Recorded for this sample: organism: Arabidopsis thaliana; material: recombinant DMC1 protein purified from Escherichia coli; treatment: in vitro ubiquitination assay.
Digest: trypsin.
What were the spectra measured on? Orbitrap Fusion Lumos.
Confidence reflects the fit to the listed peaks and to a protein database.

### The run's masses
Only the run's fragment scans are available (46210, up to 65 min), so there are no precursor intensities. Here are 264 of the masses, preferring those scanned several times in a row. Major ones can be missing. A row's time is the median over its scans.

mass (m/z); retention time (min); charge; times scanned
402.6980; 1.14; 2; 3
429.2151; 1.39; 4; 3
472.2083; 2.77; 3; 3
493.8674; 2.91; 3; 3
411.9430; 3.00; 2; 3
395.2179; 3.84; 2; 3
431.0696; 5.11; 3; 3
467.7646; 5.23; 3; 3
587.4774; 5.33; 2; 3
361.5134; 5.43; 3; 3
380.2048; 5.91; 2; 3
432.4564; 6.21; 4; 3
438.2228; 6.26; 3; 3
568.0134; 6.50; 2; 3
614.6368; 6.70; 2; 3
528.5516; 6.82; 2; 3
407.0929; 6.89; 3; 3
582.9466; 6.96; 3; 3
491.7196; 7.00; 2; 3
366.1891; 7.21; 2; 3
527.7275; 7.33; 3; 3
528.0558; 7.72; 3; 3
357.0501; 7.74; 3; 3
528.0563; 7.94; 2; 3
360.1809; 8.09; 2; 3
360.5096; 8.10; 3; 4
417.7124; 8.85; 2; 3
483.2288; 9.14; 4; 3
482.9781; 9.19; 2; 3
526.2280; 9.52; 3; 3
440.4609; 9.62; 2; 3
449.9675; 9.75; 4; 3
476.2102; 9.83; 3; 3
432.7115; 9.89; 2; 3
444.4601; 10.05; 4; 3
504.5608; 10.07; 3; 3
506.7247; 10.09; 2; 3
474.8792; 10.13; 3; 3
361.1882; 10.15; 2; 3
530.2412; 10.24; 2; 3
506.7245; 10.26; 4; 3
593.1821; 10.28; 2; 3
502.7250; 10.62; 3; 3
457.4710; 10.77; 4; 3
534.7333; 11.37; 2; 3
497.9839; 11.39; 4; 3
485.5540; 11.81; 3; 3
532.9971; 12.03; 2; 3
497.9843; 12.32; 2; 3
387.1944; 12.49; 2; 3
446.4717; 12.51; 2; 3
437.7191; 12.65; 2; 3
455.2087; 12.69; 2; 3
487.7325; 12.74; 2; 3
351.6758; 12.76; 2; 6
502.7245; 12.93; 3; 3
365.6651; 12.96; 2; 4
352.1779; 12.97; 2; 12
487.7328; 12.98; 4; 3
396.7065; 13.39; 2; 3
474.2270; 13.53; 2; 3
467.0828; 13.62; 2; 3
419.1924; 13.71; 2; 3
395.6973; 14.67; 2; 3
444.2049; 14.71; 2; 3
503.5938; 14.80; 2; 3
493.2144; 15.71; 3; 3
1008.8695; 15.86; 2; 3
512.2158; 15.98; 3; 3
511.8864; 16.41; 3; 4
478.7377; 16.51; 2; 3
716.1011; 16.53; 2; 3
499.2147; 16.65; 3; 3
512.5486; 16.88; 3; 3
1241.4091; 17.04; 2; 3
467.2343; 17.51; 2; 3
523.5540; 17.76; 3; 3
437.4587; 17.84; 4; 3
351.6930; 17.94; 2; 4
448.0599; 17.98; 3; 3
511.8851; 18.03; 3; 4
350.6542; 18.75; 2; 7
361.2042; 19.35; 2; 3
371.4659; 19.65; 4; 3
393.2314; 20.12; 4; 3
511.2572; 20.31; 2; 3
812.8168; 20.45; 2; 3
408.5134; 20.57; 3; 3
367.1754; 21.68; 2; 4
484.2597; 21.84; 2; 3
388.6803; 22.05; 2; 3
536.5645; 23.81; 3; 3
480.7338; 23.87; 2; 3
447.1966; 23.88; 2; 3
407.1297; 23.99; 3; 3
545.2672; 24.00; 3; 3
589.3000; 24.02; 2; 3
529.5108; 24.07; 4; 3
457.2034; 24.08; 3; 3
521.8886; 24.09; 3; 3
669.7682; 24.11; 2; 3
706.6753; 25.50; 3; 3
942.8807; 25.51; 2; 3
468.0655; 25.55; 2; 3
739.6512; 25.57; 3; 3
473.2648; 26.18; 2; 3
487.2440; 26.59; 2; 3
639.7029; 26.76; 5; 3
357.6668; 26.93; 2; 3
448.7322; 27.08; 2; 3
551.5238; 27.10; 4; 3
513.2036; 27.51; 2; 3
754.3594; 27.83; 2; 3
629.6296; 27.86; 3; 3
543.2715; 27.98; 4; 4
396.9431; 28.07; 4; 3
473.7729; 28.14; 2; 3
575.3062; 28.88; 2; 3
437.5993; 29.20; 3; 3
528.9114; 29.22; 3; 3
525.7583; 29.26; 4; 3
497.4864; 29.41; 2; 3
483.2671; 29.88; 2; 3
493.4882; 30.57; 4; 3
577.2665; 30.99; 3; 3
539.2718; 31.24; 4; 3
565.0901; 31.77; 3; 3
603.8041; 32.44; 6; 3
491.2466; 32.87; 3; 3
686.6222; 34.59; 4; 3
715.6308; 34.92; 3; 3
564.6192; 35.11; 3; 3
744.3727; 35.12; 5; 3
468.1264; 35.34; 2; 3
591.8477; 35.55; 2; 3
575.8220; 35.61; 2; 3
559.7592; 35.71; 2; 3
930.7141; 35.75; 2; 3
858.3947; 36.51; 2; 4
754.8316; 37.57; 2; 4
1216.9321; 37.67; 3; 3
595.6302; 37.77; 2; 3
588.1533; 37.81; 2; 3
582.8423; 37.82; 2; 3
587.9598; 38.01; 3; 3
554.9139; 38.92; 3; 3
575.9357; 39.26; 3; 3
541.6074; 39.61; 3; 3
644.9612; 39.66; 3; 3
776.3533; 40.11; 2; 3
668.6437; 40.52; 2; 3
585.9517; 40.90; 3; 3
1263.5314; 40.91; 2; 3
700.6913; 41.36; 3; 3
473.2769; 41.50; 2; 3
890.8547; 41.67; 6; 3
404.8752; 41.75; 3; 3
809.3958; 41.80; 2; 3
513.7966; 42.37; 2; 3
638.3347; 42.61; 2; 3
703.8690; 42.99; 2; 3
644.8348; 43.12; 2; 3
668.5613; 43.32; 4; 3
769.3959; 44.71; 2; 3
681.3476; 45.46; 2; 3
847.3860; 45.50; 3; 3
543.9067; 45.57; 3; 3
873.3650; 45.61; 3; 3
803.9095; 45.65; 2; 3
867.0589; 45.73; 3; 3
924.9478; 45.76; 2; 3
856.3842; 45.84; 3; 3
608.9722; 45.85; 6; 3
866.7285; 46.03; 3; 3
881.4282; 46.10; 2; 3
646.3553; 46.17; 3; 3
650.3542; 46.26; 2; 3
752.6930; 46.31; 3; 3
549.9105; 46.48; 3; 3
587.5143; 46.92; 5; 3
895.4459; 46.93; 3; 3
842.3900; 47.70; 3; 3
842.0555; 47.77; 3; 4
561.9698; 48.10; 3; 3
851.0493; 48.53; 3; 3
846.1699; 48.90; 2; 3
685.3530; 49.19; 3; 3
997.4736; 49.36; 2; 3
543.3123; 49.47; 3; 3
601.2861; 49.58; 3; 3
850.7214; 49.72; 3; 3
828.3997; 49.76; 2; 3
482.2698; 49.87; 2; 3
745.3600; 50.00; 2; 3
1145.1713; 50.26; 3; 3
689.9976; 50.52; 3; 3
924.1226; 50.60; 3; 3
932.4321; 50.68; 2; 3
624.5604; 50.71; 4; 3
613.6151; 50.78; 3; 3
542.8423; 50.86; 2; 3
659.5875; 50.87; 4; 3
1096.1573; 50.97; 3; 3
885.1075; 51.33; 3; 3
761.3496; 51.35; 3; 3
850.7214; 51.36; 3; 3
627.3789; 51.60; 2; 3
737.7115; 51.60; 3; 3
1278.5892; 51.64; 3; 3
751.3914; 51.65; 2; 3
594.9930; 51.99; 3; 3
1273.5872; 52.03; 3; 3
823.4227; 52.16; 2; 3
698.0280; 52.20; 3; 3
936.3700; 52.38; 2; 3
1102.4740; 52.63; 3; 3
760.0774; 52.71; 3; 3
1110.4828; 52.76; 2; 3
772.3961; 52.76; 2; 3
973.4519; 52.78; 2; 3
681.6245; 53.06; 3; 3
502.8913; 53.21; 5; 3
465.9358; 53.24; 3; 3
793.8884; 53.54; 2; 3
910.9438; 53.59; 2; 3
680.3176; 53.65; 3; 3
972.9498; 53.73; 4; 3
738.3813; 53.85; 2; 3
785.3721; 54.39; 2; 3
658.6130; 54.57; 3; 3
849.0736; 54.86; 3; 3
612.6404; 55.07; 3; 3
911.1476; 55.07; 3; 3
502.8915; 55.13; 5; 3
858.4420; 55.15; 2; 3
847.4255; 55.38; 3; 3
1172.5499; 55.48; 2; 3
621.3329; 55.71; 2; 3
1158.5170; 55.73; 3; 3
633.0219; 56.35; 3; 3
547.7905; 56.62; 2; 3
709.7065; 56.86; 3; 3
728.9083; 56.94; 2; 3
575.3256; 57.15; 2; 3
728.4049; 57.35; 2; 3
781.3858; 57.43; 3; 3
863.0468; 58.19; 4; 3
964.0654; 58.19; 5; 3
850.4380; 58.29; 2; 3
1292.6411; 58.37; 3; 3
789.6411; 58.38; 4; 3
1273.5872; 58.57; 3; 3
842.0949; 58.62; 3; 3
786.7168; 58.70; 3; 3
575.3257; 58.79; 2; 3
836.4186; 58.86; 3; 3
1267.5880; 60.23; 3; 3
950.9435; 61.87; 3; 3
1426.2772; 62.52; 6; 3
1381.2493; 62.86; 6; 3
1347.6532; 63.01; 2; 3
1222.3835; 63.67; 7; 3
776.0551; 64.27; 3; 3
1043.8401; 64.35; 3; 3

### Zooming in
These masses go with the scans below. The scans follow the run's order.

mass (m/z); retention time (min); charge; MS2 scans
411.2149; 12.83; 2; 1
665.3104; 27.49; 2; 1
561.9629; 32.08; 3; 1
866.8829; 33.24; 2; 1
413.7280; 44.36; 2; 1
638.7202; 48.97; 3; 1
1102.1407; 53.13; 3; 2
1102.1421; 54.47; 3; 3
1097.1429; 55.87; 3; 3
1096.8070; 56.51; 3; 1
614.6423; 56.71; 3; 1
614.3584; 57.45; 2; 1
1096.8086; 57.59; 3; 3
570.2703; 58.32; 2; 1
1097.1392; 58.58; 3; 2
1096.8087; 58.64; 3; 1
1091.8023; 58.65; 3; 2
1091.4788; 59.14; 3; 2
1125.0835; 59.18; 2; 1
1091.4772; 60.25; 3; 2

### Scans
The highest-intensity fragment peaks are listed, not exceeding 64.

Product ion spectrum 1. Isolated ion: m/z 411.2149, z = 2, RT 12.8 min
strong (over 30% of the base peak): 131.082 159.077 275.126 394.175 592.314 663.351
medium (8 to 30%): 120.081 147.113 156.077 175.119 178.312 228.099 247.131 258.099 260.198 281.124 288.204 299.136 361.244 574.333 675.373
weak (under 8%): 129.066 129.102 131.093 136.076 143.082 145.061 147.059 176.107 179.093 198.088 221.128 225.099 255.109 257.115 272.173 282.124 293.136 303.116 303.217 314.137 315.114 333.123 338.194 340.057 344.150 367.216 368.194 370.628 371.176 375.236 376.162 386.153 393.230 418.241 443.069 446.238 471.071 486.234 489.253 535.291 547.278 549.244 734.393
Proposed sequence: SAAGC[+71.0371]TIK
Match confidence: 99%
Fragment assignments: 129.10 = y1-H2O, 131.08 = a2, 147.11 = y1, 159.08 = b2, 260.20 = y2, 315.11 = int(GC[+71.0371]T-H2O), 333.12 = int(GC[+71.0371]T), 361.24 = y3, 535.29 = y4, 592.31 = y5, 663.35 = y6, 734.39 = y7

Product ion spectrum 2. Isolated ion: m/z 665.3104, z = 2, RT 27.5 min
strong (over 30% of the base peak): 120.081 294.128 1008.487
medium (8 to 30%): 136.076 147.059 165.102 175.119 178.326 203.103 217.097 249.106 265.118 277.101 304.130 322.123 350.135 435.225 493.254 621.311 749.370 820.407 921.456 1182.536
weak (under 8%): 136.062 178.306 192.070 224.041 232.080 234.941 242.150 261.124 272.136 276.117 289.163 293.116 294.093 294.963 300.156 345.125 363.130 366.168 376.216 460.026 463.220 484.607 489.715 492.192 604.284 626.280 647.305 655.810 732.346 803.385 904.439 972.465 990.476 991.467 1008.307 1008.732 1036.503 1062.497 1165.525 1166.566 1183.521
Proposed sequence: FC[+71.0371]STAQQGFNR
Match confidence: 90%
Fragment assignments: 120.08 = immonium F, 175.12 = y1, 272.14 = y2-NH3, 289.16 = y2, 294.13 = a2, 322.12 = b2, 492.19 = b4-H2O, 493.25 = y4, 604.28 = y5-NH3, 621.31 = y5, 732.35 = y6-NH3, 749.37 = y6, 803.39 = y7-NH3, 820.41 = y7, 921.46 = y8, 990.48 = y9-H2O, 991.47 = y9-NH3, 1008.49 = y9, 1182.54 = y10

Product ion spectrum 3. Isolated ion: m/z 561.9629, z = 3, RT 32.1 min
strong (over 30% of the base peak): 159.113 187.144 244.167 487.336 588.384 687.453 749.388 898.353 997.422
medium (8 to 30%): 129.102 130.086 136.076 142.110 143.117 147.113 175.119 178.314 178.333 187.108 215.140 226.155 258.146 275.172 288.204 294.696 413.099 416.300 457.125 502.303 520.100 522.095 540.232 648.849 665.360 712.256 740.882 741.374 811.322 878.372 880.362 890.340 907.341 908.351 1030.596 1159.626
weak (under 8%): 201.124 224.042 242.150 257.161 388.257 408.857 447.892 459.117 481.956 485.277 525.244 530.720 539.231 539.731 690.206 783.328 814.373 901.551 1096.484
Proposed sequence: SVSNHEEDVVTALKR
Match confidence: 99%
Fragment assignments: 159.11 = a2, 175.12 = y1, 187.11 = b2, 201.12 = int(VT), 294.70 = y5++, 416.30 = y3, 487.34 = y4, 525.24 = b5, 540.23 = b10-NH3++, 588.38 = y5, 648.85 = y11++, 687.45 = y6, 740.88 = y13-NH3++, 749.39 = y13++, 783.33 = b7, 898.35 = b8, 901.55 = y8, 997.42 = b9, 1030.60 = y9, 1096.48 = b10, 1159.63 = y10

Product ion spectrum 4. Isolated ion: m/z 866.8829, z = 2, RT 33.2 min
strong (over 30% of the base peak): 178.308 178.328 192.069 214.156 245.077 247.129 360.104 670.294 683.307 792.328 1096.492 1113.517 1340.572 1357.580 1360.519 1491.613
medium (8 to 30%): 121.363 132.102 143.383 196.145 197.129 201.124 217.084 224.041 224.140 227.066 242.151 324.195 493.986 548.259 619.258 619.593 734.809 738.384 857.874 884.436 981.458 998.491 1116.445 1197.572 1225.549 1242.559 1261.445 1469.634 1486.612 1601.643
Proposed sequence: QLVEREENDEDEDL
Match confidence: 99%
Fragment assignments: 132.10 = y1, 214.16 = a2, 217.08 = int(DE-CO), 224.14 = b2-H2O, 227.07 = int(DE-H2O), 242.15 = b2, 245.08 = int(DE), 247.13 = y2, 324.20 = b3-NH3, 360.10 = int(DED), 548.26 = b9-H2O++, 670.29 = b11-H2O++, 734.81 = b12-H2O++, 738.38 = b6-NH3, 792.33 = b13-H2O++, 857.87 = p-H2O++, 884.44 = b7, 981.46 = b8-NH3, 998.49 = b8, 1096.49 = b9-NH3, 1113.52 = b9, 1225.55 = b10-NH3, 1242.56 = b10, 1340.57 = b11-NH3, 1357.58 = b11, 1486.61 = b12, 1491.61 = y12, 1601.64 = b13

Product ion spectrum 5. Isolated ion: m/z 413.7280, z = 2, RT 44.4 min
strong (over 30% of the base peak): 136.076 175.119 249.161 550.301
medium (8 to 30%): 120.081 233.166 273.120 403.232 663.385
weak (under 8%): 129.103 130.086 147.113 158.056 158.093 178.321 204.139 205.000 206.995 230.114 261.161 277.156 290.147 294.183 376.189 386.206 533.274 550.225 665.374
Proposed sequence: YIFANAK
Match confidence: 90%
Fragment assignments: 120.08 = immonium F, 129.10 = y1-H2O, 130.09 = y1-NH3, 136.08 = immonium Y, 147.11 = y1, 233.17 = int(IF-CO), 249.16 = a2, 261.16 = int(IF), 277.16 = b2, 386.21 = y4-NH3, 403.23 = y4, 533.27 = y5-NH3, 550.30 = y5, 663.39 = y6

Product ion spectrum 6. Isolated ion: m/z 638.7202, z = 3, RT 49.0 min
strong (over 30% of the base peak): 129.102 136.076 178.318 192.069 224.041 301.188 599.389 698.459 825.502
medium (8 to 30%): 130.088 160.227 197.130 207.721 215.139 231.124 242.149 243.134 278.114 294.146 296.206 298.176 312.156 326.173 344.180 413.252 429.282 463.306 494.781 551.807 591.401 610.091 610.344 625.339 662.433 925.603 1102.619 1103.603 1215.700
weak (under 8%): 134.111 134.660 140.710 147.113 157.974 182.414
Proposed sequence: KHLLVAYYNLVGIKPGK isolated at M+1
Match confidence: 99%
Fragment assignments: 129.10 = y1-H2O, 130.09 = y1-NH3, 136.08 = immonium Y, 147.11 = y1, 278.11 = int(YN), 296.21 = b5++, 301.19 = y3, 413.25 = b7++, 429.28 = y4, 463.31 = int(HLLV), 494.78 = b8++, 551.81 = b9++, 591.40 = b5, 599.39 = y6, 662.43 = b6, 698.46 = y7, 825.50 = b7, 1102.62 = b9, 1215.70 = b10

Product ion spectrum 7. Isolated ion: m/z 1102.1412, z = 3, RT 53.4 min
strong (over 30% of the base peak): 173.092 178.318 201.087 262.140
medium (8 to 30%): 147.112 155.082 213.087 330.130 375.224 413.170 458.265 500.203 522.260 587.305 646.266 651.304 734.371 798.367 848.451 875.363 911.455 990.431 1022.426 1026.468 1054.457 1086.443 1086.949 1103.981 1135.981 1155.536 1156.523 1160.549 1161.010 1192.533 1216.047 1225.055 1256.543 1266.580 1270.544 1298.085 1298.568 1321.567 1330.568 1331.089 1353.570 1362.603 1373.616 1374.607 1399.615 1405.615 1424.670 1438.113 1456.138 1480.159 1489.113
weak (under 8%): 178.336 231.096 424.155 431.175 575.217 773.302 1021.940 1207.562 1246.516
Proposed sequence: AEETSQM[+15.9949]QLVEREENDEDEDLFEM[+15.9949]IDK
Match confidence: 99%
Fragment assignments: 147.11 = y1, 173.09 = a2, 201.09 = b2, 213.09 = int(ET-H2O), 231.10 = int(ET), 262.14 = y2, 330.13 = b3, 375.22 = y3, 413.17 = b4-H2O, 424.16 = int(FEM[+15.9949]), 431.18 = b4, 458.27 = y4-CH4SO, 500.20 = b5-H2O, 522.26 = y4, 587.31 = y5-CH4SO, 646.27 = b6, 651.30 = y5, 734.37 = y6-CH4SO, 798.37 = y6, 911.46 = y7, 1021.94 = y16++, 1026.47 = y8, 1054.46 = y17-CH4SO++, 1086.44 = y17++, 1086.95 = y17++ isotope, 1103.98 = y18-CH4SO++, 1135.98 = y18++, 1155.54 = y9, 1192.53 = y19++, 1256.54 = y20++, 1270.54 = y10, 1321.57 = y21-NH3++, 1399.62 = y11

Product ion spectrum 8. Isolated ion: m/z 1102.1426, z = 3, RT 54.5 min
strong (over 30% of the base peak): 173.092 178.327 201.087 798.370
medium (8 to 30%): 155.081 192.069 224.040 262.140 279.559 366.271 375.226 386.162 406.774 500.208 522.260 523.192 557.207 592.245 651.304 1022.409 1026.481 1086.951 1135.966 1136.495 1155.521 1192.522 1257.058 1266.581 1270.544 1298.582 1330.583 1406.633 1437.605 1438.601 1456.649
The same precursor as scan 7. Recurring here: scan 7's y4, y5, y6, y8, y9, y10, y18++ and y19++.
Proposed sequence: AEETSQM[+15.9949]QLVEREENDEDEDLFEM[+15.9949]IDK
Match confidence: 90%
Fragment assignments: 173.09 = a2, 201.09 = b2, 262.14 = y2, 375.23 = y3, 500.21 = b5-H2O, 522.26 = y4, 651.30 = y5, 798.37 = y6, 1026.48 = y8, 1135.97 = y18++, 1155.52 = y9, 1192.52 = y19++, 1270.54 = y10, 1437.61 = y23++

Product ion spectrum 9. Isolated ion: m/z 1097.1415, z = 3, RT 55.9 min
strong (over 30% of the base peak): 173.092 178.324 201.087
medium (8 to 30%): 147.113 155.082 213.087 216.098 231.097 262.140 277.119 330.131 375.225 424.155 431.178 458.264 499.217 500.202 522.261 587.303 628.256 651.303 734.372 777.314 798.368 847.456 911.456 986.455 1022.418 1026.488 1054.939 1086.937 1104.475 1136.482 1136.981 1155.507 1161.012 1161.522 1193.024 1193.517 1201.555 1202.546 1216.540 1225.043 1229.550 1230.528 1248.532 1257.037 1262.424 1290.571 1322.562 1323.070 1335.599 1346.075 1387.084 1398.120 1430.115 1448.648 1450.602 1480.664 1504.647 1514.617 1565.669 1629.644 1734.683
Compared with scan 7, this peptide measures about 15.00 Da lighter. The peaks in common include that scan's y1, y2, y3, y4, y5, y6, y7 and y8.
Proposed sequence: AEETSQMQLVEREEN[+0.9840]DEDEDLFEM[+15.9949]IDK
Match confidence: 98%
Fragment assignments: 147.11 = y1, 173.09 = a2, 201.09 = b2, 213.09 = int(ET-H2O), 216.10 = int(SQ), 231.10 = int(ET), 262.14 = y2, 277.12 = int(FE), 330.13 = b3, 375.23 = y3, 424.16 = int(FEM[+15.9949]), 431.18 = b4, 458.26 = y4-CH4SO, 500.20 = b5-H2O, 522.26 = y4, 587.30 = y5-CH4SO, 628.26 = b6-H2O, 651.30 = y5, 734.37 = y6-CH4SO, 777.31 = b7, 798.37 = y6, 847.46 = y7-CH4SO, 911.46 = y7, 1022.42 = y16++, 1026.49 = y8, 1054.94 = y17-CH4SO++, 1086.94 = y17++, 1104.48 = y18-CH4SO++, 1136.48 = y18++, 1136.98 = y18++ isotope, 1155.51 = y9, 1193.02 = y19++, 1193.52 = y19++ isotope, 1225.04 = y20-CH4SO++, 1229.55 = b11-NH3, 1248.53 = y20-NH3++, 1257.04 = y20++, 1290.57 = y21-CH4SO++, 1322.56 = y21++, 1323.07 = y21++ isotope, 1335.60 = y11-CH4SO, 1398.12 = y23-CH4SO++, 1430.12 = y23++, 1448.65 = y24-CH4SO++, 1480.66 = y24++, 1514.62 = y12, 1629.64 = y13

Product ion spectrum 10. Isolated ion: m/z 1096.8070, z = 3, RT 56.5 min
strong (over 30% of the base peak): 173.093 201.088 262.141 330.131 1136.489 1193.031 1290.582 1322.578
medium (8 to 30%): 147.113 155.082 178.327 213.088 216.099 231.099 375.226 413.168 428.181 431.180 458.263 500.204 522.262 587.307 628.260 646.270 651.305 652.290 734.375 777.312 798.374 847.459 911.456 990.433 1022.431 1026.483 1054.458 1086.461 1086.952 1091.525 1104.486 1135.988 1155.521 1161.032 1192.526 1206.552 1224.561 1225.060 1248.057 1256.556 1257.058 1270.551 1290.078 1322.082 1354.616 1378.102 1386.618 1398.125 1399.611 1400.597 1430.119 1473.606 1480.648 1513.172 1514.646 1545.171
Against scan 7, this peptide measures about 16.00 Da lighter. Shared peaks include scan 7's y8, y9, y10, y11, y17++, y18++, y19++ and y20++.
Proposed sequence: AEETSQMQLVEREENDEDEDLFEM[+15.9949]IDK
Match confidence: 99%
Fragment assignments: 147.11 = y1, 173.09 = a2, 201.09 = b2, 213.09 = int(ET-H2O), 216.10 = int(SQ), 231.10 = int(ET), 262.14 = y2, 330.13 = b3, 375.23 = y3, 413.17 = b4-H2O, 431.18 = b4, 458.26 = y4-CH4SO, 500.20 = b5-H2O, 522.26 = y4, 587.31 = y5-CH4SO, 628.26 = b6-H2O, 646.27 = b6, 651.31 = y5, 734.38 = y6-CH4SO, 777.31 = b7, 798.37 = y6, 847.46 = y7-CH4SO, 911.46 = y7, 1026.48 = y8, 1054.46 = y17-CH4SO++, 1086.46 = y17++, 1091.53 = y9-CH4SO, 1135.99 = y18++, 1136.49 = y18++ isotope, 1155.52 = y9, 1192.53 = y19++, 1193.03 = y19++ isotope, 1206.55 = y10-CH4SO, 1224.56 = y20-CH4SO++, 1225.06 = y20-CH4SO++ isotope, 1248.06 = y20-NH3++, 1256.56 = y20++, 1257.06 = y20++ isotope, 1270.55 = y10, 1290.08 = y21-CH4SO++, 1290.58 = y21-CH4SO++ isotope, 1322.08 = y21++, 1399.61 = y11

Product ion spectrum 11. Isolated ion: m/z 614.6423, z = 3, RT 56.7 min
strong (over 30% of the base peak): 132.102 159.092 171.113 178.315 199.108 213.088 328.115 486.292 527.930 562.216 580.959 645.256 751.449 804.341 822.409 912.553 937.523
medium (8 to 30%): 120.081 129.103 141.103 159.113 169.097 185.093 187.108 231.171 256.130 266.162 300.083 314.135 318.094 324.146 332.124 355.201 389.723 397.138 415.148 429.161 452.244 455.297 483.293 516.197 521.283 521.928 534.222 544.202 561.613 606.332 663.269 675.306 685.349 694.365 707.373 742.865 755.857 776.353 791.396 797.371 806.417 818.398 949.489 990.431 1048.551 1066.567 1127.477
Proposed sequence: TPDDSFLEWHKPASVL
Match confidence: 99%
Fragment assignments: 120.08 = immonium F, 132.10 = y1, 159.09 = immonium W, 171.11 = a2, 199.11 = b2, 231.17 = y2, 256.13 = int(PAS), 300.08 = int(DDS-H2O), 314.14 = b3, 318.09 = int(DDS), 328.12 = int(PDD), 355.20 = int(PASV), 415.15 = int(PDDS), 429.16 = b4, 452.24 = int(WHK), 486.29 = y5, 516.20 = b5, 562.22 = int(PDDSF), 580.96 = y15+++, 645.26 = b6-H2O, 663.27 = b6, 707.37 = y12++, 751.45 = y7, 776.35 = b7, 797.37 = b14-H2O++, 822.41 = y14++, 937.52 = y8, 1048.55 = y9-H2O, 1066.57 = y9

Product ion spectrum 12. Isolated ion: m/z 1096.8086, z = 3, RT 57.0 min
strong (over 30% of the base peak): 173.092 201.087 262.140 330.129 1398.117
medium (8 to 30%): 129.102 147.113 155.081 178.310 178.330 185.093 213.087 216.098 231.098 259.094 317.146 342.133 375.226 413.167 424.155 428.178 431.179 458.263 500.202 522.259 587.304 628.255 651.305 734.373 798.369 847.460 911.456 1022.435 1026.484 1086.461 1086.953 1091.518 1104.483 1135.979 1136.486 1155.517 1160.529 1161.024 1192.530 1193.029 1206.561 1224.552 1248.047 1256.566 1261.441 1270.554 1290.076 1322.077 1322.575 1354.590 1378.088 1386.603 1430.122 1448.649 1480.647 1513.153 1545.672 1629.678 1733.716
Same precursor as scan 10. The peaks in common include scan 10's y8, y9, y10, y17++, y18++, y19++, y20++ and y21++.
Proposed sequence: AEETSQMQLVEREENDEDEDLFEM[+15.9949]IDK
Match confidence: 99%
Fragment assignments: 129.10 = y1-H2O, 147.11 = y1, 173.09 = a2, 201.09 = b2, 213.09 = int(ET-H2O), 216.10 = int(SQ), 231.10 = int(ET), 259.09 = int(EE), 262.14 = y2, 317.15 = y5-H2O++, 330.13 = b3, 375.23 = y3, 413.17 = b4-H2O, 424.16 = int(FEM[+15.9949]), 431.18 = b4, 458.26 = y4-CH4SO, 500.20 = b5-H2O, 522.26 = y4, 587.30 = y5-CH4SO, 628.26 = b6-H2O, 651.31 = y5, 734.37 = y6-CH4SO, 798.37 = y6, 847.46 = y7-CH4SO, 911.46 = y7, 1026.48 = y8, 1086.46 = y17++, 1086.95 = y17++ isotope, 1135.98 = y18++, 1136.49 = y18++ isotope, 1155.52 = y9, 1160.53 = y19-CH4SO++, 1161.02 = y19-CH4SO++ isotope, 1192.53 = y19++, 1193.03 = y19++ isotope, 1206.56 = y10-CH4SO, 1224.55 = y20-CH4SO++, 1248.05 = y20-NH3++, 1256.57 = y20++, 1270.55 = y10, 1290.08 = y21-CH4SO++, 1322.08 = y21++, 1322.58 = y21++ isotope

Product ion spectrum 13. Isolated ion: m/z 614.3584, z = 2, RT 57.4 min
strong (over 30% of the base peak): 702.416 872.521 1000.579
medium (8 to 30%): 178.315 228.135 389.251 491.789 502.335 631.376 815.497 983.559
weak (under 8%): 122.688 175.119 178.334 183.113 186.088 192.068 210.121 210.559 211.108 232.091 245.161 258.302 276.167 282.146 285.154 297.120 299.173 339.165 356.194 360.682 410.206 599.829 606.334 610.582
Proposed sequence: GAVQGIAELITR
Match confidence: 99%
Fragment assignments: 175.12 = y1, 186.09 = int(QG), 210.12 = b3-H2O, 228.14 = b3, 276.17 = y2, 285.15 = int(VQG), 299.17 = int(AVQ), 339.17 = b4-NH3, 356.19 = b4, 389.25 = y3, 491.79 = y9-H2O++, 502.34 = y4, 631.38 = y5, 702.42 = y6, 815.50 = y7, 872.52 = y8, 983.56 = y9-NH3, 1000.58 = y9

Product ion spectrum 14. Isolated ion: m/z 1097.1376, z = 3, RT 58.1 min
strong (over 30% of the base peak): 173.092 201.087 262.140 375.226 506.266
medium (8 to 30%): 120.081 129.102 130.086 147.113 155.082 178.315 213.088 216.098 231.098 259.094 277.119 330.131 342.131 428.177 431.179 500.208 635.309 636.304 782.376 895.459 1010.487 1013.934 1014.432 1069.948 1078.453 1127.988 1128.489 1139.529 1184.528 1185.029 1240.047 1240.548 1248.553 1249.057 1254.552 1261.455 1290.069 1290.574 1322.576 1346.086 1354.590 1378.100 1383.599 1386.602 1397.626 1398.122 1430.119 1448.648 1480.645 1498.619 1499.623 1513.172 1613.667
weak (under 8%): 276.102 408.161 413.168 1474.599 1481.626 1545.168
The same precursor as scan 9, but 2 min later. A modification may sit on another residue here, which would move the fragments between the two sites. Shared peaks include scan 9's b3, b4, y1, y2, y3, y21++, y23++ and y24++.
Proposed sequence: AEETSQM[+15.9949]Q[+0.9840]LVEREENDEDEDLFEMIDK
Match confidence: 85%
Alternative assignments: AEETSQM[+15.9949]QLVEREEN[+0.9840]DEDEDLFEMIDK (confidence 10%)
The fragments leave the site open.
Fragment assignments, assuming the first: 120.08 = immonium F, 129.10 = y1-H2O, 130.09 = y1-NH3, 147.11 = y1, 173.09 = a2, 201.09 = b2, 213.09 = int(ET-H2O), 216.10 = int(SQ), 231.10 = int(ET), 259.09 = int(EE), 262.14 = y2, 276.10 = int(QM[+15.9949]), 277.12 = int(FE), 330.13 = b3, 375.23 = y3, 408.16 = int(FEM), 413.17 = b4-H2O, 431.18 = b4, 506.27 = y4, 635.31 = y5, 782.38 = y6, 895.46 = y7, 1010.49 = y8, 1013.93 = y16++, 1014.43 = y16++ isotope, 1069.95 = y17-NH3++, 1078.45 = y17++, 1127.99 = y18++, 1128.49 = y18++ isotope, 1139.53 = y9, 1184.53 = y19++, 1185.03 = y19++ isotope, 1240.05 = y20-H2O++, 1240.55 = y20-NH3++, 1249.06 = y20++, 1254.55 = y10, 1290.57 = y21-CH4SO++, 1322.58 = y21++, 1378.10 = y22-NH3++, 1383.60 = y11, 1386.60 = y22++, 1398.12 = y23-CH4SO++, 1430.12 = y23++, 1448.65 = y24-CH4SO++, 1480.65 = y24++, 1498.62 = y12, 1499.62 = y12 isotope, 1513.17 = y25-CH4SO++, 1545.17 = y25++

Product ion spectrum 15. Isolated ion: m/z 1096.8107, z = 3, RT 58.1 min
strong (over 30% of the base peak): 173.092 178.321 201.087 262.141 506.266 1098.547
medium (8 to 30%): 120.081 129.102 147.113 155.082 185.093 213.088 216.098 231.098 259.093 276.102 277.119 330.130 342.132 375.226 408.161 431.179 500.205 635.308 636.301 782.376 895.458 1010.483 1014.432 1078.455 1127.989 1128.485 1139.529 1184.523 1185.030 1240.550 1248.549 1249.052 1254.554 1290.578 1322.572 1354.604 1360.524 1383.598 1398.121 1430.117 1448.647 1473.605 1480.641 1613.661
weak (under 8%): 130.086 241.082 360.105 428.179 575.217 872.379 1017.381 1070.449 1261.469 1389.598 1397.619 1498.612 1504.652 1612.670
The same precursor as scan 12. A modification may sit on another residue here, which would move the fragments between the two sites. The peaks in common include that scan's b2, b3, b4, y1, y2 and y3.
Proposed sequence: AEETSQM[+15.9949]QLVEREENDEDEDLFEMIDK
Match confidence: 99%
Fragment assignments: 120.08 = immonium F, 129.10 = y1-H2O, 130.09 = y1-NH3, 147.11 = y1, 173.09 = a2, 201.09 = b2, 213.09 = int(ET-H2O), 216.10 = int(SQ), 231.10 = int(ET), 241.08 = int(EE-H2O), 259.09 = int(EE), 262.14 = y2, 276.10 = int(QM[+15.9949]), 277.12 = int(FE), 330.13 = b3, 360.11 = int(DED), 375.23 = y3, 408.16 = int(FEM), 431.18 = b4, 500.21 = b5-H2O, 506.27 = y4, 635.31 = y5, 782.38 = y6, 895.46 = y7, 1010.48 = y8, 1078.46 = y17++, 1127.99 = y18++, 1128.49 = y18++ isotope, 1139.53 = y9, 1184.52 = y19++, 1185.03 = y19++ isotope, 1248.55 = y20++, 1249.05 = y20++ isotope, 1254.55 = y10, 1383.60 = y11, 1498.61 = y12, 1612.67 = y13, 1613.66 = y13 isotope

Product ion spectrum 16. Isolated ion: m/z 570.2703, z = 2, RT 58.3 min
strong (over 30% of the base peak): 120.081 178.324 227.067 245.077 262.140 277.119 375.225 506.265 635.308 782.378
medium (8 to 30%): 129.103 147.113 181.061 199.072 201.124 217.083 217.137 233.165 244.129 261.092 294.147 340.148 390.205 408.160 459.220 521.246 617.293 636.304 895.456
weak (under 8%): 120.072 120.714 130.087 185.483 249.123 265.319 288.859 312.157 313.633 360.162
Compared with scan 10, the neutral mass is about 2148.87 Da lighter. The peaks in common include that scan's y1, y2 and y3.
Proposed sequence: EDLFEMIDK
Match confidence: 99%
Fragment assignments: 120.08 = immonium F, 129.10 = y1-H2O, 130.09 = y1-NH3, 147.11 = y1, 217.08 = a2, 227.07 = b2-H2O, 244.13 = y2-H2O, 245.08 = b2, 249.12 = int(FE-CO), 261.09 = int(EM), 262.14 = y2, 277.12 = int(FE), 340.15 = b3-H2O, 360.16 = int(MID), 375.23 = y3, 390.21 = int(LFE), 408.16 = int(FEM), 506.27 = y4, 521.25 = int(LFEM), 617.29 = y5-H2O, 635.31 = y5, 782.38 = y6, 895.46 = y7

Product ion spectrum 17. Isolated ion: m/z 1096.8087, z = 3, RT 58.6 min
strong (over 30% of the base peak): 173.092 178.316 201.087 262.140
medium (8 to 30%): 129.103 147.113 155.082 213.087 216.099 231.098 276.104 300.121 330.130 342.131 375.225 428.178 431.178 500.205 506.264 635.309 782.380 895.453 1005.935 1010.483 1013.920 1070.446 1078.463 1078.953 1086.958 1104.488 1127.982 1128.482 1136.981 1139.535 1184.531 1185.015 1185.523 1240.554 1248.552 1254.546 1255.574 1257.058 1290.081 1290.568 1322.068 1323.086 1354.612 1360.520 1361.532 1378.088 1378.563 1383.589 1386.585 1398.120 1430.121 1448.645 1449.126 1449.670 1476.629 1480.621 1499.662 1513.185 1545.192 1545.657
Same precursor as scan 12, but 2 min later. A modification may sit on another residue here, which would move the fragments between the two sites. The peaks in common include that scan's b2, b3, b4, y1, y2, y3 and y21++.
Proposed sequence: AEETSQM[+15.9949]QLVEREENDEDEDLFEMIDK
Match confidence: 99%
Fragment assignments: 129.10 = y1-H2O, 147.11 = y1, 173.09 = a2, 201.09 = b2, 213.09 = int(ET-H2O), 216.10 = int(SQ), 231.10 = int(ET), 262.14 = y2, 276.10 = int(QM[+15.9949]), 330.13 = b3, 375.23 = y3, 431.18 = b4, 500.21 = b5-H2O, 506.26 = y4, 635.31 = y5, 782.38 = y6, 895.45 = y7, 1010.48 = y8, 1013.92 = y16++, 1078.46 = y17++, 1127.98 = y18++, 1128.48 = y18++ isotope, 1139.54 = y9, 1184.53 = y19++, 1248.55 = y20++, 1254.55 = y10, 1290.08 = y21-CH4SO++, 1322.07 = y21++, 1383.59 = y11, 1480.62 = y12-H2O

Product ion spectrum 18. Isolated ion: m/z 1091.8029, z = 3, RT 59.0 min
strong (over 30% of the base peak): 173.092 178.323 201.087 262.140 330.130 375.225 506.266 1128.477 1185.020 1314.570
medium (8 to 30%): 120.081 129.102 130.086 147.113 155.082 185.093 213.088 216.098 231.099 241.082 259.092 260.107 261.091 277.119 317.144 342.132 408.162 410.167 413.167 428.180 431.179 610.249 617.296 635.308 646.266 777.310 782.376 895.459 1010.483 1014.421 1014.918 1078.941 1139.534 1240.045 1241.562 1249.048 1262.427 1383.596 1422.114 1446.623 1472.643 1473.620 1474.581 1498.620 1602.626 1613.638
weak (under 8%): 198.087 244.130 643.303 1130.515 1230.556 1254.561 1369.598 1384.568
Relative to scan 14, the neutral mass is about 16.00 Da lighter. Recurring here: scan 14's y6, y7, y8, y9, y10, y11, y12 and y20++. Shifted by that mass, divided by the ion's charge: that scan's y21++ to 1314.57, y23++ to 1422.11, y24++ to 1472.64.
Proposed sequence: AEETSQMQLVEREEN[+0.9840]DEDEDLFEMIDK
Match confidence: 98%
Fragment assignments: 120.08 = immonium F, 129.10 = y1-H2O, 130.09 = y1-NH3, 147.11 = y1, 173.09 = a2, 198.09 = int(SQ-H2O), 201.09 = b2, 213.09 = int(ET-H2O), 216.10 = int(SQ), 231.10 = int(ET), 241.08 = int(EE-H2O), 244.13 = y2-H2O, 259.09 = int(EE), 260.11 = int(QM), 261.09 = int(EM), 262.14 = y2, 277.12 = int(FE), 317.14 = int(TSQ), 330.13 = b3, 375.23 = y3, 408.16 = int(FEM), 413.17 = b4-H2O, 431.18 = b4, 506.27 = y4, 617.30 = y5-H2O, 635.31 = y5, 646.27 = b6, 777.31 = b7, 782.38 = y6, 895.46 = y7, 1010.48 = y8, 1014.42 = y16++, 1014.92 = y16++ isotope, 1078.94 = y17++, 1128.48 = y18++, 1139.53 = y9, 1185.02 = y19++, 1240.05 = y20-H2O++, 1249.05 = y20++, 1254.56 = y10, 1314.57 = y21++, 1369.60 = y22-H2O++, 1383.60 = y11, 1384.57 = b23++, 1422.11 = y23++, 1472.64 = y24++, 1498.62 = y12, 1613.64 = y13

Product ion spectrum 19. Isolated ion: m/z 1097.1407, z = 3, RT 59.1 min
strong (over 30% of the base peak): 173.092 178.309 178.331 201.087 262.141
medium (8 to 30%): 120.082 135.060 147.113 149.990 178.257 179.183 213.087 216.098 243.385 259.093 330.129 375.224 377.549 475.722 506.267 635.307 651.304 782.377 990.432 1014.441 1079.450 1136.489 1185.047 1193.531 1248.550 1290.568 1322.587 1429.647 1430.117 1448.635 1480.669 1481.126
Proposed sequence: AEETSQM[+15.9949]QLVEREEN[+0.9840]DEDEDLFEMIDK
Match confidence: 50%
Alternative assignments: AEETSQM[+15.9949]Q[+0.9840]LVEREENDEDEDLFEMIDK (confidence 10%); AEETSQ[+0.9840]M[+15.9949]QLVEREENDEDEDLFEMIDK (confidence 10%); AEETSQM[+15.9949]QLVEREENDEDEDLFEMIDK isolated at M+1 (confidence 10%)
Fragment assignments, assuming the first: 120.08 = immonium F, 147.11 = y1, 173.09 = a2, 201.09 = b2, 216.10 = int(SQ), 259.09 = int(EE), 262.14 = y2, 330.13 = b3, 375.22 = y3, 506.27 = y4, 635.31 = y5, 782.38 = y6, 1014.44 = y16++, 1290.57 = y21-CH4SO++, 1322.59 = y21++, 1430.12 = y23++

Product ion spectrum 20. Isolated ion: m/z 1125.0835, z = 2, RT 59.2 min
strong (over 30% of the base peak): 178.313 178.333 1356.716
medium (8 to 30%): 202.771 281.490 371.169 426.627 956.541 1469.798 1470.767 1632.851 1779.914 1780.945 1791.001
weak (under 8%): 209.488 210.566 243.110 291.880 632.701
Proposed sequence: NQQVFYIGTNQPEVLTEIR
Match confidence: 90%
Fragment assignments: 243.11 = b2, 371.17 = b3, 956.54 = y8, 1356.72 = y12, 1469.80 = y13, 1632.85 = y14, 1779.91 = y15

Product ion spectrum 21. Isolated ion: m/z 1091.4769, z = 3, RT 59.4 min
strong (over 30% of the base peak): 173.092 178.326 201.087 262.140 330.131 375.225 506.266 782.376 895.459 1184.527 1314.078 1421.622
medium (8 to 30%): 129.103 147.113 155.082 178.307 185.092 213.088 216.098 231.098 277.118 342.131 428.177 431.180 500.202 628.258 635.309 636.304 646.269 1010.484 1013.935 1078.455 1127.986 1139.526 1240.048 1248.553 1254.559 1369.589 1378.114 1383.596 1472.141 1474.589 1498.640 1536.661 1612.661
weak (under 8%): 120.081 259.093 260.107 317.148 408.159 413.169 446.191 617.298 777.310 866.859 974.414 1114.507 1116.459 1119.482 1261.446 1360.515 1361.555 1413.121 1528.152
Compared with scan 18, this peptide measures about 0.98 Da lighter. Shared peaks include that scan's y5, y6, y7, y8, y9, y10, y11 and y12. Moved by the same mass, divided by the ion's charge: scan 18's y13 to 1612.66, y16++ to 1013.94, y17++ to 1078.46, y18++ to 1127.99, y19++ to 1184.53.
Proposed sequence: AEETSQMQLVEREENDEDEDLFEMIDK
Match confidence: 99%
Fragment assignments: 120.08 = immonium F, 129.10 = y1-H2O, 147.11 = y1, 173.09 = a2, 201.09 = b2, 213.09 = int(ET-H2O), 216.10 = int(SQ), 231.10 = int(ET), 259.09 = int(EE), 260.11 = int(QM), 262.14 = y2, 277.12 = int(FE), 317.15 = int(TSQ), 330.13 = b3, 375.23 = y3, 408.16 = int(FEM), 413.17 = b4-H2O, 431.18 = b4, 446.19 = int(ETSQ), 500.20 = b5-H2O, 506.27 = y4, 617.30 = y5-H2O, 628.26 = b6-H2O, 635.31 = y5, 646.27 = b6, 777.31 = b7, 782.38 = y6, 895.46 = y7, 1010.48 = y8, 1013.94 = y16++, 1078.46 = y17++, 1119.48 = y18-NH3++, 1127.99 = y18++, 1139.53 = y9, 1184.53 = y19++, 1240.05 = y20-NH3++, 1248.55 = y20++, 1254.56 = y10, 1314.08 = y21++, 1369.59 = y22-NH3++, 1378.11 = y22++, 1383.60 = y11, 1413.12 = y23-NH3++, 1421.62 = y23++, 1472.14 = y24++, 1498.64 = y12, 1528.15 = y25-NH3++, 1536.66 = y25++, 1612.66 = y13

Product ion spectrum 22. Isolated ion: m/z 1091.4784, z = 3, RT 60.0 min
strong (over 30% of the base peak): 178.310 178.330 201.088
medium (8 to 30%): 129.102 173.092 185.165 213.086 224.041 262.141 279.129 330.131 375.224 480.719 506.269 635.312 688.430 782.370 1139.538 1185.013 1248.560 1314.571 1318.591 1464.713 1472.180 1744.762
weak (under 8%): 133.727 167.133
The same precursor as scan 21. Shared peaks include that scan's b3, y2, y3, y4, y5, y6, y9 and y20++.
Proposed sequence: AEETSQMQLVEREENDEDEDLFEMIDK
Match confidence: 90%
Fragment assignments: 129.10 = y1-H2O, 173.09 = a2, 201.09 = b2, 262.14 = y2, 330.13 = b3, 375.22 = y3, 506.27 = y4, 635.31 = y5, 782.37 = y6, 1139.54 = y9, 1248.56 = y20++

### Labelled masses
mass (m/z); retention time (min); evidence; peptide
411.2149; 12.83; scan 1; SAAGC[+71.0371]TIK
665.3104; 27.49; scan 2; FC[+71.0371]STAQQGFNR
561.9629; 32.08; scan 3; SVSNHEEDVVTALKR
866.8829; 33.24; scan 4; QLVEREENDEDEDL
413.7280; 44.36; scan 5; YIFANAK
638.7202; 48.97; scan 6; KHLLVAYYNLVGIKPGK isolated at M+1
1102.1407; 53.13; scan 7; AEETSQM[+15.9949]QLVEREENDEDEDLFEM[+15.9949]IDK
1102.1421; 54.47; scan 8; AEETSQM[+15.9949]QLVEREENDEDEDLFEM[+15.9949]IDK
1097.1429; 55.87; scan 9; AEETSQMQLVEREEN[+0.9840]DEDEDLFEM[+15.9949]IDK
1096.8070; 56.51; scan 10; AEETSQMQLVEREENDEDEDLFEM[+15.9949]IDK
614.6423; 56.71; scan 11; TPDDSFLEWHKPASVL
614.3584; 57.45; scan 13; GAVQGIAELITR
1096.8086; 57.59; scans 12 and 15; AEETSQM[+15.9949]QLVEREENDEDEDLFEMIDK
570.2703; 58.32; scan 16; EDLFEMIDK
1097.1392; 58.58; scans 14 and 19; AEETSQM[+15.9949]Q[+0.9840]LVEREENDEDEDLFEMIDK (site uncertain)
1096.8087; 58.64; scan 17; AEETSQM[+15.9949]QLVEREENDEDEDLFEMIDK
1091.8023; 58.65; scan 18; AEETSQMQLVEREEN[+0.9840]DEDEDLFEMIDK
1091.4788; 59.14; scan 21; AEETSQMQLVEREENDEDEDLFEMIDK
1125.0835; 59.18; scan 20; NQQVFYIGTNQPEVLTEIR
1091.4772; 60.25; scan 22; AEETSQMQLVEREENDEDEDLFEMIDK